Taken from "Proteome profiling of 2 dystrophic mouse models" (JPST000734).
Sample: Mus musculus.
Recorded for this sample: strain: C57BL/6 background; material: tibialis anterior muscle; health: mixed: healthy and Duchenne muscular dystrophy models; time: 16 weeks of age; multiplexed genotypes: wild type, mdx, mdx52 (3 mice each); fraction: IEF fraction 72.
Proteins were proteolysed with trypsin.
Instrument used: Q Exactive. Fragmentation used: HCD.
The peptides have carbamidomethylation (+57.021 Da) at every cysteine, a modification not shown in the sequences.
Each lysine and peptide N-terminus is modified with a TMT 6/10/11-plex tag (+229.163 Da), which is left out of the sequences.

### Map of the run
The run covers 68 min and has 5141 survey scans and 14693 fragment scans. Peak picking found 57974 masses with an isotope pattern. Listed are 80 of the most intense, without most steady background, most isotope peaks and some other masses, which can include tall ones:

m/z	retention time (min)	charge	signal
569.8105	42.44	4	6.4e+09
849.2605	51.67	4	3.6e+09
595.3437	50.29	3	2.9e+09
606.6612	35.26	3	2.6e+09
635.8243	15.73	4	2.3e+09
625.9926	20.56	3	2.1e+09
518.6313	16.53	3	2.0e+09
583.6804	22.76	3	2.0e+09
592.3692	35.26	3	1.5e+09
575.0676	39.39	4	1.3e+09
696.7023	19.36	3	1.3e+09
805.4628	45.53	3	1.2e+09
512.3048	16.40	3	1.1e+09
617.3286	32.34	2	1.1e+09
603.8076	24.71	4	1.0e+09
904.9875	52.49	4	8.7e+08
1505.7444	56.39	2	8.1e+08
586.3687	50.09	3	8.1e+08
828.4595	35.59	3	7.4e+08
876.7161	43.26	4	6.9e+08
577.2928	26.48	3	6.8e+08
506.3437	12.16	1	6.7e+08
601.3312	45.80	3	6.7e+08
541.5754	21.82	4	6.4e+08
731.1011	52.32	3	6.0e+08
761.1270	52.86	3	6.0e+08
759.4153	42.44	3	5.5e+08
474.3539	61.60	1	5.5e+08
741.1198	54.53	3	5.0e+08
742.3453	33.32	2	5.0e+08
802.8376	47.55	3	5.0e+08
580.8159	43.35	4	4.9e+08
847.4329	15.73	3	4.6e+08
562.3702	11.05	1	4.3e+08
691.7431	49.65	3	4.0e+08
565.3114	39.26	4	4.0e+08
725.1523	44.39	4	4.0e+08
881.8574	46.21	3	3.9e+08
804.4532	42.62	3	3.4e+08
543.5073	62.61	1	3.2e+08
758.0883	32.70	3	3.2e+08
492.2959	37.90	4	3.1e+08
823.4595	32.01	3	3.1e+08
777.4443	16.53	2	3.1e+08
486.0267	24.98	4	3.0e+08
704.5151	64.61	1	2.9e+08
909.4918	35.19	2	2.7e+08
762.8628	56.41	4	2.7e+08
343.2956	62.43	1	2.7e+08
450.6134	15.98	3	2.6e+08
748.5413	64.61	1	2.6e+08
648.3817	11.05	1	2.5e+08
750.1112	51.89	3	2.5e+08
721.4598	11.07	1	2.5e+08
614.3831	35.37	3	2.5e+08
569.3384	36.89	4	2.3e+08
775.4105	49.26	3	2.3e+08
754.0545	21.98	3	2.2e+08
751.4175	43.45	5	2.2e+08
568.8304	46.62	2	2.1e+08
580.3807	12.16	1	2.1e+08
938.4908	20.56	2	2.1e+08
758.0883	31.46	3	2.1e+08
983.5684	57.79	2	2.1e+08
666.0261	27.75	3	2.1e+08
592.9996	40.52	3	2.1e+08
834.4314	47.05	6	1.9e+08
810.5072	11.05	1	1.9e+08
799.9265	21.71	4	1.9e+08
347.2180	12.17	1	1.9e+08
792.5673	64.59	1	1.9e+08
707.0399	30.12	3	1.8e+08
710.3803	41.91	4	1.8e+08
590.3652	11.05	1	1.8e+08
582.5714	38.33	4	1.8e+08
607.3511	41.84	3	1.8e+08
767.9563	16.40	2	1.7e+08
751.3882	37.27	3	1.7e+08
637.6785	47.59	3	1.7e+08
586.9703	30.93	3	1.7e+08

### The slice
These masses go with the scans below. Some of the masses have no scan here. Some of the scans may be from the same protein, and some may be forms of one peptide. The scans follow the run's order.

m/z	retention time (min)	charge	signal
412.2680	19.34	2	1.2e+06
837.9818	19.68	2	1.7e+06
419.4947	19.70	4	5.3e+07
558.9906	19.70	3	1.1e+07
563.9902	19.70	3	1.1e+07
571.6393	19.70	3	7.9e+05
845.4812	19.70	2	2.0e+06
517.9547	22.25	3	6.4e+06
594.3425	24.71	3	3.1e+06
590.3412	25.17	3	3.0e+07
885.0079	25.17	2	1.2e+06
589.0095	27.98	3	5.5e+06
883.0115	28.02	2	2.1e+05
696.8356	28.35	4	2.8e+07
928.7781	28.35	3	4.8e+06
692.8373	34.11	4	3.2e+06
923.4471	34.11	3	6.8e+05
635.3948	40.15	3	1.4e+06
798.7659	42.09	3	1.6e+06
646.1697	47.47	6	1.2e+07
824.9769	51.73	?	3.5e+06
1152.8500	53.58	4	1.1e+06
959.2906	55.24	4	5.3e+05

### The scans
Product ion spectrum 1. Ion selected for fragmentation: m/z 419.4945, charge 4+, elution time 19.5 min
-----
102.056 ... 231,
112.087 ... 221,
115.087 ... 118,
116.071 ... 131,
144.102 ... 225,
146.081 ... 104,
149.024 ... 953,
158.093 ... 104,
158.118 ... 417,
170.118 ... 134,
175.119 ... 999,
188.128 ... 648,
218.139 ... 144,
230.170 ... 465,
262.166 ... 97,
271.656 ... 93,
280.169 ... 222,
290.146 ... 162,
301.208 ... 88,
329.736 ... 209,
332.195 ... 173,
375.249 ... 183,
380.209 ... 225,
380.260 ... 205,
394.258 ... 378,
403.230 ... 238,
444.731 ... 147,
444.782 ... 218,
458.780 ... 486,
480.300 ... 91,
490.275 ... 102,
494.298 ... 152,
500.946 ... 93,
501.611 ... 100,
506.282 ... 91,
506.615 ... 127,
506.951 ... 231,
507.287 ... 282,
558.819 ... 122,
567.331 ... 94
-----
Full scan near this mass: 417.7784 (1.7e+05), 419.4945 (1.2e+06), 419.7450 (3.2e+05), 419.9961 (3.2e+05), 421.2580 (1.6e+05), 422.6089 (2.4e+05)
Match: AKEEAERLDR (confidence 99%)
Peak identities: imm(E) (102.056); imm(R-NH3) (112.087); y1-NH3 (158.093); y1 (175.119); cleaved tag (230.170); y4-NH3²⁺ (271.656); y4²⁺ (280.169); y2 (290.146); b1 (301.208); b2²⁺ (329.736); y6²⁺ (380.209); b3²⁺ (394.258); y3 (403.230); y7²⁺ (444.731); b4²⁺ (458.780); b5²⁺ (494.298); b6²⁺ (558.819)

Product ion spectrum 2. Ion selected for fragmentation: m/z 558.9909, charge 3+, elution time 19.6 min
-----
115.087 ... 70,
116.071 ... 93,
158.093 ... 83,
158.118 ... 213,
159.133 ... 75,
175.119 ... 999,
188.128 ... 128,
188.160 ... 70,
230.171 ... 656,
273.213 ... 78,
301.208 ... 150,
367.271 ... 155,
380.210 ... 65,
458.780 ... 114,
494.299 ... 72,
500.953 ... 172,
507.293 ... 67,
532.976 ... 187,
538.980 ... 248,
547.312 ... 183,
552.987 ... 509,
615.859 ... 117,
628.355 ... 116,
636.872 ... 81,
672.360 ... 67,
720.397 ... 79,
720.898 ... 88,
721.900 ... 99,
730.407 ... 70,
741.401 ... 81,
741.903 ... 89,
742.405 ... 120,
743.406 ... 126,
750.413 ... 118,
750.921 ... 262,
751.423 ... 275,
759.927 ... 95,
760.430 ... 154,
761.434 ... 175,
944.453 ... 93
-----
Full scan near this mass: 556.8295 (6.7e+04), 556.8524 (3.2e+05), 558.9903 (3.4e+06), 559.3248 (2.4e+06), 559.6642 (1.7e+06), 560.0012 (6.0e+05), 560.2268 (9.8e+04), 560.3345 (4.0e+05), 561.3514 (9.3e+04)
The same neutral mass as scan 1, in a different charge state and at about the same time. Shared peaks include that scan's b1, b4²⁺, b5²⁺, y1 and y6²⁺.
Match: AKEEAERLDR (confidence 99%)
Peak identities: y1-NH3 (158.093); y1 (175.119); cleaved tag (230.171); a1 (273.213); b1 (301.208); y6²⁺ (380.210); b4²⁺ (458.780); b5²⁺ (494.299); prec-H2O³⁺ (552.987); b7-NH3²⁺ (628.355); b7²⁺ (636.872); y6-H2O (741.401); b9²⁺ (750.921); b9²⁺ iso1 (751.423)

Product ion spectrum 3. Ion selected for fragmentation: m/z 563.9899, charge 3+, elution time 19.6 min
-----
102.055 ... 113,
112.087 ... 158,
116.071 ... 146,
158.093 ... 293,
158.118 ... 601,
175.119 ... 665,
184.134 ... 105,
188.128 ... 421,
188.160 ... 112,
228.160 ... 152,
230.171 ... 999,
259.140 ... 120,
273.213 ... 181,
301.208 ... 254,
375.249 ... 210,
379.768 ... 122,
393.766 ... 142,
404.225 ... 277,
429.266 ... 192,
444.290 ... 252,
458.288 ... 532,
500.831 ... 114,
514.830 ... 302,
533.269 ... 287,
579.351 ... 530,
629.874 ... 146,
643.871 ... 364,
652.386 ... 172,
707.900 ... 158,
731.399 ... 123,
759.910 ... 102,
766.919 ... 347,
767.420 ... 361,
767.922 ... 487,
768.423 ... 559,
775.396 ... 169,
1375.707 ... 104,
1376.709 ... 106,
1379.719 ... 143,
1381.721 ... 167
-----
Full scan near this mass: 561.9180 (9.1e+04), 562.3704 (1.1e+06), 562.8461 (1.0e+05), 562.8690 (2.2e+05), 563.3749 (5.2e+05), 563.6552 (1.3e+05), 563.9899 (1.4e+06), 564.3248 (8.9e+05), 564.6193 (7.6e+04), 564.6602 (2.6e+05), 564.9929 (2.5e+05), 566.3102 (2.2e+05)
Match: AQKELEEQTR (confidence 99%)
Peak identities: imm(E) (102.055); imm(R-NH3) (112.087); y1-NH3 (158.093); y1 (175.119); cleaved tag (230.171); y2-NH3 (259.140); a1 (273.213); b1 (301.208); b3²⁺ (393.766); y3 (404.225); b2 (429.266); b4²⁺ (458.288); b5²⁺ (514.830); y4 (533.269); b6²⁺ (579.351); b7²⁺ (643.871); b8²⁺ (707.900); y6 (775.396)

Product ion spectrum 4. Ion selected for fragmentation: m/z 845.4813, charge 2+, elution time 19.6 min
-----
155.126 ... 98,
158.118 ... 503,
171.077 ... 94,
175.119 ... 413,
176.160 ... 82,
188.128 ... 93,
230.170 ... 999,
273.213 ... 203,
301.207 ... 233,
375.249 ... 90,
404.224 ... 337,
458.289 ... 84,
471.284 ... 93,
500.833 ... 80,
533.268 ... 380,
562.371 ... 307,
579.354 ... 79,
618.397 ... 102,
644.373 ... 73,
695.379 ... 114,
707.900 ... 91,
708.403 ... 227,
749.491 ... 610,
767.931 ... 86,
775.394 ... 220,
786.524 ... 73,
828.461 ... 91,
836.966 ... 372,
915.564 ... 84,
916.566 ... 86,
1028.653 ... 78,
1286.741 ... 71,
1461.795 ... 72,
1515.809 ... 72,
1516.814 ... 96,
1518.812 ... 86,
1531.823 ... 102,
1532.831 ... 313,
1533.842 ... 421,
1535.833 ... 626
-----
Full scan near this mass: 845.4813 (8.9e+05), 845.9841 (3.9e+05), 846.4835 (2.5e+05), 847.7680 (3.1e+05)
The same neutral mass as scan 3, in a different charge state and at about the same time. Shared peaks include that scan's b1, b6²⁺, b8²⁺, y1, y3, y4 and y6.
Match: AQKELEEQTR (confidence 99%)
Peak identities: y1 (175.119); cleaved tag (230.170); a1 (273.213); b1 (301.207); y3 (404.224); y4 (533.268); b6²⁺ (579.354); y9²⁺ (695.379); b8²⁺ (707.900); y6 (775.394); b3 (786.524); prec-NH3²⁺ (836.966); b4 (915.564); b4 iso1 (916.566); b5 (1028.653); b7 (1286.741)

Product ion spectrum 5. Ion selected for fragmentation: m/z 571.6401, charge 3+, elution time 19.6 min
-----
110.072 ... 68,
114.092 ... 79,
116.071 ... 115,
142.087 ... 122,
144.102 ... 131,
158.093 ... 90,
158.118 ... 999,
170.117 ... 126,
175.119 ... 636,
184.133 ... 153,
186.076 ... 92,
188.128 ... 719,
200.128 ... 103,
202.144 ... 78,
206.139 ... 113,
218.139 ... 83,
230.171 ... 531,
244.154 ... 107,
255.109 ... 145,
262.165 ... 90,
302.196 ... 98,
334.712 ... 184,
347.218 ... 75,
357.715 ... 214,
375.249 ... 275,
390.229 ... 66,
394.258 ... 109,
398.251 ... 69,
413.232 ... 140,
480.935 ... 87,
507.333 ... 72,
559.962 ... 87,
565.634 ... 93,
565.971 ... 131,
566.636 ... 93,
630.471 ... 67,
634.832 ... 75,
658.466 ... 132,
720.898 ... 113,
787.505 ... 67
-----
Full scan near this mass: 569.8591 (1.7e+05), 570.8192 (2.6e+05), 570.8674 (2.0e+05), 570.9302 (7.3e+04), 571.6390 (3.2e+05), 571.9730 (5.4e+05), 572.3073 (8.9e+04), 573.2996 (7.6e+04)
Match: AKEEAERLDR plus a calcium ion in place of two protons (+37.947 Da), site not determined (confidence 25%)
Peak identities: y1-NH3 (158.093); y1 (175.119); cleaved tag (230.171); b3²⁺ (394.258); prec-H2O³⁺ (565.634); prec-NH3³⁺ (565.971); a2 (630.471); b2 (658.466); b3 (787.505)

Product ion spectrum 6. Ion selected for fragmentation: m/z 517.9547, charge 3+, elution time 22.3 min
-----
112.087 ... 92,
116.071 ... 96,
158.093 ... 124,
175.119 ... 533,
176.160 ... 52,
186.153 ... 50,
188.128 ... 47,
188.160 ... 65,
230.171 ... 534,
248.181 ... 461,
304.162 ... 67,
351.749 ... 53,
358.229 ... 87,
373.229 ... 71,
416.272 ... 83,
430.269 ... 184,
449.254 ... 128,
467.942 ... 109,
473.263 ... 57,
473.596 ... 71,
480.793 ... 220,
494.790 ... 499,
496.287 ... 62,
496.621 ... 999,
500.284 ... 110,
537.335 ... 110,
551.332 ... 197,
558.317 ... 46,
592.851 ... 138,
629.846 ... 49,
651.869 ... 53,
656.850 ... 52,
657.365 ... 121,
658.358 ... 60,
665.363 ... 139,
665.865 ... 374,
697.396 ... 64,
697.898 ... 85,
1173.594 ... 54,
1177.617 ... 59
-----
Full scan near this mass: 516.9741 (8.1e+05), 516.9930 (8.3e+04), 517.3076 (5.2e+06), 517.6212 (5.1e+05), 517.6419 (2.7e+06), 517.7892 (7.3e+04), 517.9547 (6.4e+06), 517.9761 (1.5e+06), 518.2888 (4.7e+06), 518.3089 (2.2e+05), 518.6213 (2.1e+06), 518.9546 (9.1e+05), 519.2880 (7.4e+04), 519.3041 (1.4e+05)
Match: E[Methyl]KEELM[Oxidation]ER (confidence 85%); alternatively EKE[Methyl]ELM[Oxidation]ER (confidence 5%)
The doubt is over which residue is modified.
Peak identities (best match): imm(R-NH3) (112.087); y1-NH3 (158.093); y1 (175.119); cleaved tag (230.171); y2 (304.162); b1 (373.229); b3²⁺ (430.269); b4²⁺ (494.790); prec-CH4SO³⁺ (496.621); y4-CH4SO (500.284); b5²⁺ (551.332)

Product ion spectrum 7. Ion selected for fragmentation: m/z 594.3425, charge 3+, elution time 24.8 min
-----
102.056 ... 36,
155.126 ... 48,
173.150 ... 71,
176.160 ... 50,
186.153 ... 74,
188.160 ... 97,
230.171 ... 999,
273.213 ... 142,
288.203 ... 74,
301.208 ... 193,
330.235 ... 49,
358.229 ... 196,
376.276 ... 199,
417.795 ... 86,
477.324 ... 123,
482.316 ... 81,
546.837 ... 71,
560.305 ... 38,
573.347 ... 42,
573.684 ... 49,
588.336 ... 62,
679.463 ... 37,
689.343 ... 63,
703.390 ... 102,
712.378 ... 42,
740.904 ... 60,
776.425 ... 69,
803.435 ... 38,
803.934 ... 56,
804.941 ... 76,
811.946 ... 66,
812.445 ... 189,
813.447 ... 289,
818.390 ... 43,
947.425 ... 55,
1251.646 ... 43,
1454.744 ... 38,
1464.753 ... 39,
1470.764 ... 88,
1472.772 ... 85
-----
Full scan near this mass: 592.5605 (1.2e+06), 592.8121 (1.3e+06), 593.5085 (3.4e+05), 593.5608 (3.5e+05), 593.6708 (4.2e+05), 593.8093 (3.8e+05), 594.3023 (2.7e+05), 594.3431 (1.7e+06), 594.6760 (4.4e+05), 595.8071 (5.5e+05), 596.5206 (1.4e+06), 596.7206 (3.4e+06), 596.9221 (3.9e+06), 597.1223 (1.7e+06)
Match: AGW[Oxidation]EEEKTK (confidence 90%)
Peak identities: imm(E) (102.056); cleaved tag (230.171); a1 (273.213); b1 (301.208); a2 (330.235); b2 (358.229); y1 (376.276); y3²⁺ (417.795); y2 (477.324); y4²⁺ (482.316); y5²⁺ (546.837); b3 (560.305); prec-H2O³⁺ (588.336); b4 (689.343); y7-H2O²⁺ (703.390); y8²⁺ (740.904); b5 (818.390); b6 (947.425)

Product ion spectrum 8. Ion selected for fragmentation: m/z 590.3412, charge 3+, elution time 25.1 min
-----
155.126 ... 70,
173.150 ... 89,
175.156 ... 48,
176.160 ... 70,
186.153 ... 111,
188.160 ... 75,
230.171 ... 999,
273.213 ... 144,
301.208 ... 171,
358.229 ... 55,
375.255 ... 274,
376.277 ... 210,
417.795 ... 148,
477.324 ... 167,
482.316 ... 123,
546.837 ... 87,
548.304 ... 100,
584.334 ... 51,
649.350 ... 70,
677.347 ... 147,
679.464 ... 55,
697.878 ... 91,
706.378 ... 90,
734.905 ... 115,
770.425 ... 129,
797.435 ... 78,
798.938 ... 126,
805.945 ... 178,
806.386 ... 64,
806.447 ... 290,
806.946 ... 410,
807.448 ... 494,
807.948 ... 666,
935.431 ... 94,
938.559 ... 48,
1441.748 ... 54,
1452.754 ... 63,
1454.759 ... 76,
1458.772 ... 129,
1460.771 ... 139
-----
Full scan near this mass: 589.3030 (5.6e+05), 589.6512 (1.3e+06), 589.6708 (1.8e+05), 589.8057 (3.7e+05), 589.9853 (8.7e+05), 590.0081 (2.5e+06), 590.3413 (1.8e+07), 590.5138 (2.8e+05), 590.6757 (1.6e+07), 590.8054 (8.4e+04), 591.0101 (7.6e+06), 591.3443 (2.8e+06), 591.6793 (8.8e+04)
Relative to scan 7, this peptide measures about 12.00 Da lighter. The peaks in common include that scan's b1, b2, y1, y2, y3²⁺, y4²⁺ and y5²⁺. Shifted by that mass, divided by the ion's charge: that scan's b3 to 548.304, b4 to 677.347, b5 to 806.386, b6 to 935.431, y8²⁺ to 734.905.
Match: AGW[Trp->Kynurenin]EEEKTK (confidence 90%)
Peak identities: cleaved tag (230.171); a1 (273.213); b1 (301.208); b2 (358.229); y1 (376.277); y3²⁺ (417.795); y2 (477.324); y4²⁺ (482.316); y5²⁺ (546.837); b3 (548.304); prec-H2O³⁺ (584.334); a4 (649.350); b4 (677.347); y7-NH3²⁺ (697.878); y8²⁺ (734.905); b5 (806.386); b6 (935.431)

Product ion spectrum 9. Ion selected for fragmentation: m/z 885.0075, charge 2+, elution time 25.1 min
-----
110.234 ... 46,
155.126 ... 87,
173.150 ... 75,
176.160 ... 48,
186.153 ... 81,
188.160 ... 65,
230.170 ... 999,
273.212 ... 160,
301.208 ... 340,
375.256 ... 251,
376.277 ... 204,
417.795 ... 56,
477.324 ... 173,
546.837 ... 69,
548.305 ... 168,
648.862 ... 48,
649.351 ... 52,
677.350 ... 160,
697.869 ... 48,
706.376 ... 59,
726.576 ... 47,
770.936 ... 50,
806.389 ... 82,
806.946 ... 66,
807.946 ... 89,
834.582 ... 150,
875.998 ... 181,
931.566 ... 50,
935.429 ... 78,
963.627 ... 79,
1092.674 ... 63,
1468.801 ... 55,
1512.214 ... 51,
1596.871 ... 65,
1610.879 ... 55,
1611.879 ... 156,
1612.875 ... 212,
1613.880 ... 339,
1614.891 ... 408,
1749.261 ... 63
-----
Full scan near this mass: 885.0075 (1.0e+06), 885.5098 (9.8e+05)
The same neutral mass as scan 8, in a different charge state and at about the same time. Shared peaks include that scan's b1, b3, b4, b5, b6, y1, y2 and y5²⁺.
Match: AGW[Trp->Kynurenin]EEEKTK (confidence 90%)
Peak identities: cleaved tag (230.170); a1 (273.212); b1 (301.208); y1 (376.277); y2 (477.324); y5²⁺ (546.837); b3 (548.305); a4 (649.351); b4 (677.350); b5 (806.389); y3 (834.582); prec-H2O²⁺ (875.998); b6 (935.429); y4 (963.627); y5 (1092.674); y8 (1468.801)

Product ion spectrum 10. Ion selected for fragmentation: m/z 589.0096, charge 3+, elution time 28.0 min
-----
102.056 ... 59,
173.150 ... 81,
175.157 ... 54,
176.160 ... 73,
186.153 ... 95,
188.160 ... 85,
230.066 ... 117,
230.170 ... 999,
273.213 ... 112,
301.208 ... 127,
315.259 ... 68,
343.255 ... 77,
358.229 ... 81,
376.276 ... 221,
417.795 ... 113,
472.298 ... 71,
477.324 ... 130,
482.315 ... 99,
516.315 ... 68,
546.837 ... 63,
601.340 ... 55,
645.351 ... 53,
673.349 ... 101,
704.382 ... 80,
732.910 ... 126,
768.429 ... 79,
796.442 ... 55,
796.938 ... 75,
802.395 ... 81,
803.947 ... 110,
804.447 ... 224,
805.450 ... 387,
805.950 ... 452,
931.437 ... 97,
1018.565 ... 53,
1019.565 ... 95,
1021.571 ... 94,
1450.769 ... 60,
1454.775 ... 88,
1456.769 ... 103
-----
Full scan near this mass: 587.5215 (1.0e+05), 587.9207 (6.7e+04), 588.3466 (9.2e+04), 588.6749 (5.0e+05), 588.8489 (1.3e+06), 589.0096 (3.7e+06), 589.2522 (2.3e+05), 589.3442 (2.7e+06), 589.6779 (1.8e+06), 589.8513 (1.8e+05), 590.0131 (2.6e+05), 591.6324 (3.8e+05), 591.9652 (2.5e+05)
Against scan 9, the neutral mass is about 3.99 Da lighter. Shared peaks include that scan's b1, y1, y2 and y5²⁺. Shifted by that mass: scan 9's b4 to 673.349, b5 to 802.395, b6 to 931.437.
Match: AGWEEEKTK (confidence 99%)
Peak identities: imm(E) (102.056); cleaved tag (230.170); a1 (273.213); b1 (301.208); b2 (358.229); y1 (376.276); y3²⁺ (417.795); y2 (477.324); y4²⁺ (482.315); a3 (516.315); y5²⁺ (546.837); b4 (673.349); y8²⁺ (732.910); b5 (802.395); b6 (931.437)

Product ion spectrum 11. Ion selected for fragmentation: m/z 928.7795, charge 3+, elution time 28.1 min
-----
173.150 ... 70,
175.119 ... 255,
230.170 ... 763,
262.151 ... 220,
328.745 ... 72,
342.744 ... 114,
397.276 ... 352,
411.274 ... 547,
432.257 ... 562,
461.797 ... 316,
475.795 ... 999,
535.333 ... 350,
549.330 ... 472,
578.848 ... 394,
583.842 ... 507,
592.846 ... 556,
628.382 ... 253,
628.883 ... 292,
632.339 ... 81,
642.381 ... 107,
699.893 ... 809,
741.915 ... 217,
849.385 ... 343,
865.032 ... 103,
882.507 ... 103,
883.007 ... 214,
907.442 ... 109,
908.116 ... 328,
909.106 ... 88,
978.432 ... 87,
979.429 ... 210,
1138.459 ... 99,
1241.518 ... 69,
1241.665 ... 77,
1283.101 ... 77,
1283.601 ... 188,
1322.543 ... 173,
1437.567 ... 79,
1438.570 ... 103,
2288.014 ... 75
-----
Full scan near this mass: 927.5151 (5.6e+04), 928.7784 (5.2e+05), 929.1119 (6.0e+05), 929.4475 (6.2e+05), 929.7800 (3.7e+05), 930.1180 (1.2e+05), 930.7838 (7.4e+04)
Match: PKHEFSVDM[Oxidation]TCEGCAEAVSR (confidence 99%)
Peak identities: y1 (175.119); cleaved tag (230.170); y2 (262.151); b2²⁺ (342.744); b3²⁺ (411.274); y4 (432.257); b4²⁺ (475.795); b5²⁺ (549.330); b6-H2O²⁺ (583.842); b6²⁺ (592.846); y6 (632.339); b7²⁺ (642.381); b8²⁺ (699.893); y8 (849.385); prec-CH4SO³⁺ (907.442); y9 (978.432); y10 (1138.459); y12-CH4SO (1322.543); y13-CH4SO (1437.567); y13-CH4SO iso1 (1438.570)

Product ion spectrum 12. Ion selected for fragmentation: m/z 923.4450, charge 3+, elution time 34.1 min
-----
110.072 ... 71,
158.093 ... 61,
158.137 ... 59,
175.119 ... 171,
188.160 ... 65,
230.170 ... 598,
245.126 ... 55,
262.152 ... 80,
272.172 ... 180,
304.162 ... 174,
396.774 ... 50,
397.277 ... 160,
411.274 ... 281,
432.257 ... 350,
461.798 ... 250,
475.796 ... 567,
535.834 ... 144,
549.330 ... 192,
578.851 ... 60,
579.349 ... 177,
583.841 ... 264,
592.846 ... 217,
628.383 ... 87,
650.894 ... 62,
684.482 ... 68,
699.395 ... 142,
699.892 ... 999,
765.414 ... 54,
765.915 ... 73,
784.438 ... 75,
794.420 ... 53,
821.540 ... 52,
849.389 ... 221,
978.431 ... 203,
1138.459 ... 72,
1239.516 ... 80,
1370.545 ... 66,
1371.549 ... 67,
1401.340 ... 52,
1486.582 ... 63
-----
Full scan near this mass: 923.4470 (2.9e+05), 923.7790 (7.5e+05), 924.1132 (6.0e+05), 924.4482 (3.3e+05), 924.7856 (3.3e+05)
Compared with scan 11, the neutral mass is about 16.00 Da lighter. Recurring here: scan 11's b6²⁺, b8²⁺, y1, y2, y4, y8, y9 and y10.
Match: PKHEFSVDMTCEGCAEAVSR (confidence 99%)
Peak identities: imm(H) (110.072); y1-NH3 (158.093); y1 (175.119); cleaved tag (230.170); y2-NH3 (245.126); y2 (262.152); b3²⁺ (411.274); y4 (432.257); b4²⁺ (475.796); b5²⁺ (549.330); b6-H2O²⁺ (583.841); b6²⁺ (592.846); b2 (684.482); b8²⁺ (699.892); b9²⁺ (765.414); b9²⁺ iso1 (765.915); b3 (821.540); y8 (849.389); y9 (978.431); y10 (1138.459); y11 (1239.516); y12 (1370.545); y12 iso1 (1371.549)

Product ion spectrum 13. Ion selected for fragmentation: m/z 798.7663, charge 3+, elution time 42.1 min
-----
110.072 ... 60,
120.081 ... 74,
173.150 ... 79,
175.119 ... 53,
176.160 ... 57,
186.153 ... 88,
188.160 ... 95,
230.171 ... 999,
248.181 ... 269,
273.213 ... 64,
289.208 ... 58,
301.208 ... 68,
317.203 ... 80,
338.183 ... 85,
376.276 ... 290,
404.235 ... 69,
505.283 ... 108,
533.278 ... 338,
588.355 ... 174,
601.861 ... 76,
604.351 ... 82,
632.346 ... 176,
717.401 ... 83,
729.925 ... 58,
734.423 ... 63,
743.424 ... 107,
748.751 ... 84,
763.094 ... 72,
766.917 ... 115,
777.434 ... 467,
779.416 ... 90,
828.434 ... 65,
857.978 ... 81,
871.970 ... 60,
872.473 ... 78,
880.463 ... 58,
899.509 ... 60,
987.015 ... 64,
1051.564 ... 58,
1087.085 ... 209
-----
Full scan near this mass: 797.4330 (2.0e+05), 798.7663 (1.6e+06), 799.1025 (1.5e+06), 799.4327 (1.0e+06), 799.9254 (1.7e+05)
Match: SSEVFTTFKQEM[Oxidation]EK (confidence 99%)
Peak identities: imm(F) (120.081); cleaved tag (230.171); a1 (289.208); b1 (317.203); y1 (376.276); b2 (404.235); a3 (505.283); b3 (533.278); y3-CH4SO (588.355); a4 (604.351); b4 (632.346); y4-CH4SO (717.401); b9-H2O²⁺ (734.423); b9²⁺ (743.424); prec-CH4SO³⁺ (777.434); b5 (779.416); b11²⁺ (871.970); b11²⁺ iso1 (872.473); b6 (880.463)

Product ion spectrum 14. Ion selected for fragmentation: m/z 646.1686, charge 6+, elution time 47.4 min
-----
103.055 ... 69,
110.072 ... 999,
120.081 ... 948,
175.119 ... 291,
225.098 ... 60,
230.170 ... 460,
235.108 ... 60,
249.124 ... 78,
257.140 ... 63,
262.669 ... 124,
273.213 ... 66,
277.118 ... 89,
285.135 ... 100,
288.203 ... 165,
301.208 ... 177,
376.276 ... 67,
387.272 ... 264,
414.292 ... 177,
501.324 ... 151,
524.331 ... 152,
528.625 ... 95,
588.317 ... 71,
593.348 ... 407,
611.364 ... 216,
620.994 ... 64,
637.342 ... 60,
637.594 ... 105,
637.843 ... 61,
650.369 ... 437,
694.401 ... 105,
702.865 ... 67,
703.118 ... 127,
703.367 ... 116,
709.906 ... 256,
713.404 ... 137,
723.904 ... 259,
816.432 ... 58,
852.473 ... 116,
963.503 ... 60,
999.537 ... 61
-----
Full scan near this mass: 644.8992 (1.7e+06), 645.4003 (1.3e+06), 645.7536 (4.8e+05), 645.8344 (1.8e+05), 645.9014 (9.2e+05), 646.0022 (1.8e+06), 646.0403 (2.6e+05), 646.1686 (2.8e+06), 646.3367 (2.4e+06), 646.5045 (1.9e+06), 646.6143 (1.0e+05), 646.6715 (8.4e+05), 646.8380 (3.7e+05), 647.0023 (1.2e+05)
Match: AISPDKDNFHFEVKDDFDFGTM[Oxidation]SHVIR isolated at M+1 (confidence 80%); alternatively AISPDKDNFH[Oxidation]FEVKDDFDFGTMSHVIR isolated at M+1 (confidence 15%)
The doubt is over which residue is modified.
Peak identities (best match): imm(H) (110.072); imm(F) (120.081); y1 (175.119); SH internal (225.098); cleaved tag (230.170); FE-CO internal (249.124); FH-CO internal (257.140); y4²⁺ (262.669); a1 (273.213); FE internal (277.118); FH internal (285.135); y2 (288.203); b1 (301.208); y3 (387.272); b2 (414.292); b3 (501.324); y4 (524.331); b10³⁺ (528.625); DKD internal (588.317); b7²⁺ (593.348); y5 (611.364); b8²⁺ (650.369); y6-CH4SO (694.401); b5 (713.404); b9²⁺ (723.904); y8-CH4SO (852.473); y9-CH4SO (999.537)

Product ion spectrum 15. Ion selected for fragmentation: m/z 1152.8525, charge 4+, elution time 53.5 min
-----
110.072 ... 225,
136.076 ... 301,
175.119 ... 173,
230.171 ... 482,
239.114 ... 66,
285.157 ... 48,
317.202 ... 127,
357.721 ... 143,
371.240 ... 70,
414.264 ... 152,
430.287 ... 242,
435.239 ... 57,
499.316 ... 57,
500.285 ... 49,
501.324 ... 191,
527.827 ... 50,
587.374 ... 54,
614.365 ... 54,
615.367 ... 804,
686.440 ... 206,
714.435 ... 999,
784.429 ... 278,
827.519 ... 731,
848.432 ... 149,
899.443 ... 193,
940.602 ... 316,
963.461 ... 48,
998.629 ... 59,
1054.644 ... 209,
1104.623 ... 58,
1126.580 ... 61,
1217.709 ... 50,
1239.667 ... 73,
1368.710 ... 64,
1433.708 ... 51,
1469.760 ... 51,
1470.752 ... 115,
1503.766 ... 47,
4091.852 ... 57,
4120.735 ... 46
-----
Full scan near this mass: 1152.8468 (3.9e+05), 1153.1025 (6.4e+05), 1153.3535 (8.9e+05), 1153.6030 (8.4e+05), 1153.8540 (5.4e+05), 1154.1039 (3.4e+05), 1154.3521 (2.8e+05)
Match: SLANVILGGYGTTSTAGGKPM[Oxidation]EISGTHTEINLDNAVEM[Oxidation]IR (confidence 90%)
Peak identities: imm(H) (110.072); imm(Y) (136.076); y1 (175.119); cleaved tag (230.171); TH internal (239.114); ANV internal (285.157); b1 (317.202); y3-CH4SO (371.240); b2 (430.287); y3 (435.239); y4-CH4SO (500.285); b3 (501.324); a4 (587.374); b4 (615.367); a5 (686.440); b5 (714.435); y7-CH4SO (784.429); b6 (827.519); y7 (848.432); b7 (940.602); y8 (963.461); b9 (1054.644); y10-CH4SO (1126.580); b10 (1217.709); y11-CH4SO (1239.667); y12-CH4SO (1368.710); y13-CH4SO (1469.760)

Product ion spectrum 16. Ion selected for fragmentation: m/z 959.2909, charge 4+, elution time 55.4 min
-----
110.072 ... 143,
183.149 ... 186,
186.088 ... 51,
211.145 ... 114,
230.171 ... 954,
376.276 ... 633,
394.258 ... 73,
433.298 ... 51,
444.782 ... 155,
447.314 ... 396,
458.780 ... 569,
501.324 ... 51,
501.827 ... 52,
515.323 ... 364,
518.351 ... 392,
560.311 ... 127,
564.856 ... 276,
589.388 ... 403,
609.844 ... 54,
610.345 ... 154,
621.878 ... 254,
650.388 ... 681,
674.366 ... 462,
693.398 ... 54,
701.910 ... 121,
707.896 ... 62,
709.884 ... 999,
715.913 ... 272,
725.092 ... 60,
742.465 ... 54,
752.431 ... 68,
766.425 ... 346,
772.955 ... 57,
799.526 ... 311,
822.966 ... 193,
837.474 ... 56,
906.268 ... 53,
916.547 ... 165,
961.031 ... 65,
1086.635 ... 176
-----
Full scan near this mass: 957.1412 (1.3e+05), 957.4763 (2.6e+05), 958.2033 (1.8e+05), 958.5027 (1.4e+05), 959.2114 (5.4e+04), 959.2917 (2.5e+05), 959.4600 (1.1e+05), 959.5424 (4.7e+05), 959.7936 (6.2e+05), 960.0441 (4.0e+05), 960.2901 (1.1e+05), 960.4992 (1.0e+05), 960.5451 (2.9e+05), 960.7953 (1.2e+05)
Match: KAEEIVNGMIEAAKPVYTQDCPLAAAK (confidence 99%)
Peak identities: PL-CO internal (183.149); PL internal (211.145); cleaved tag (230.171); y1 (376.276); b3²⁺ (394.258); y2 (447.314); b4²⁺ (458.780); y3-NH3 (501.324); b5²⁺ (515.323); y3 (518.351); b6²⁺ (564.856); y4 (589.388); b7²⁺ (621.878); b8²⁺ (650.388); b9²⁺ (715.913); y6 (799.526); b4 (916.547); b14²⁺ (1086.635)

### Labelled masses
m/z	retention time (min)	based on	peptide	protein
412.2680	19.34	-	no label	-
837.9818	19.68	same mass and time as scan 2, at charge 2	AKEEAERLDR	Rdx
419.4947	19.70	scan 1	AKEEAERLDR	Rdx
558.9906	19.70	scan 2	AKEEAERLDR	Rdx
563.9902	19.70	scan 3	AQKELEEQTR	Rdx
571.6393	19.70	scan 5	AKEEAERLDR with a calcium ion in place of two protons (+37.947 Da) (unlocalised) (only a guess)	Rdx, if the peptide is right
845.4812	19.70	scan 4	AQKELEEQTR	Rdx
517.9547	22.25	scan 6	E[Methyl]KEELM[Oxidation]ER (site uncertain)	Rdx
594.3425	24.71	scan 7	AGW[Oxidation]EEEKTK	Neb
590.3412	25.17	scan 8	AGW[Trp->Kynurenin]EEEKTK	Neb
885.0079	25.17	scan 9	AGW[Trp->Kynurenin]EEEKTK	Neb
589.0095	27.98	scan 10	AGWEEEKTK	Neb
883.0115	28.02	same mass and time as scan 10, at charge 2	AGWEEEKTK	Neb
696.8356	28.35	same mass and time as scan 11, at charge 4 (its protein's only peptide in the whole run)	PKHEFSVDM[Oxidation]TCEGCAEAVSR	Atox1 (rests on one peptide)
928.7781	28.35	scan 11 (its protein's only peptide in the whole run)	PKHEFSVDM[Oxidation]TCEGCAEAVSR	Atox1 (rests on one peptide)
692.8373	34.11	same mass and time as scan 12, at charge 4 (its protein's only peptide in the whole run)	PKHEFSVDMTCEGCAEAVSR	Atox1 (rests on one peptide)
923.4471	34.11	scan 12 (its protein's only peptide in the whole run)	PKHEFSVDMTCEGCAEAVSR	Atox1 (rests on one peptide)
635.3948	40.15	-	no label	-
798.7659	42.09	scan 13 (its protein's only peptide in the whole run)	SSEVFTTFKQEM[Oxidation]EK	Txlna (rests on one peptide)
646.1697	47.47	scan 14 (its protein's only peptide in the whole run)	AISPDKDNFHFEVKDDFDFGTM[Oxidation]SHVIR isolated at M+1 (site uncertain)	Nnt (rests on one peptide)
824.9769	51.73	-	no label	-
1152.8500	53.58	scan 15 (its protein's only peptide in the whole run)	SLANVILGGYGTTSTAGGKPM[Oxidation]EISGTHTEINLDNAVEM[Oxidation]IR	Nnt (rests on one peptide)
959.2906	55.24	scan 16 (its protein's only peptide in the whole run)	KAEEIVNGMIEAAKPVYTQDCPLAAAK	Aars1 (rests on one peptide)

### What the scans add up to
- Scans 1, 2, 3, 4 and 6: 3 peptides of Radixin (Rdx, P26043). These scans cover residues 343-350, 361-370 and 382-391 of its 583 residues. Scan 5 may belong here too.
- Scans 14 and 15: 2 peptides of NAD(P) transhydrogenase, mitochondrial (Nnt, Q61941). These scans cover residues 398-424 and 883-922 of its 1086 residues.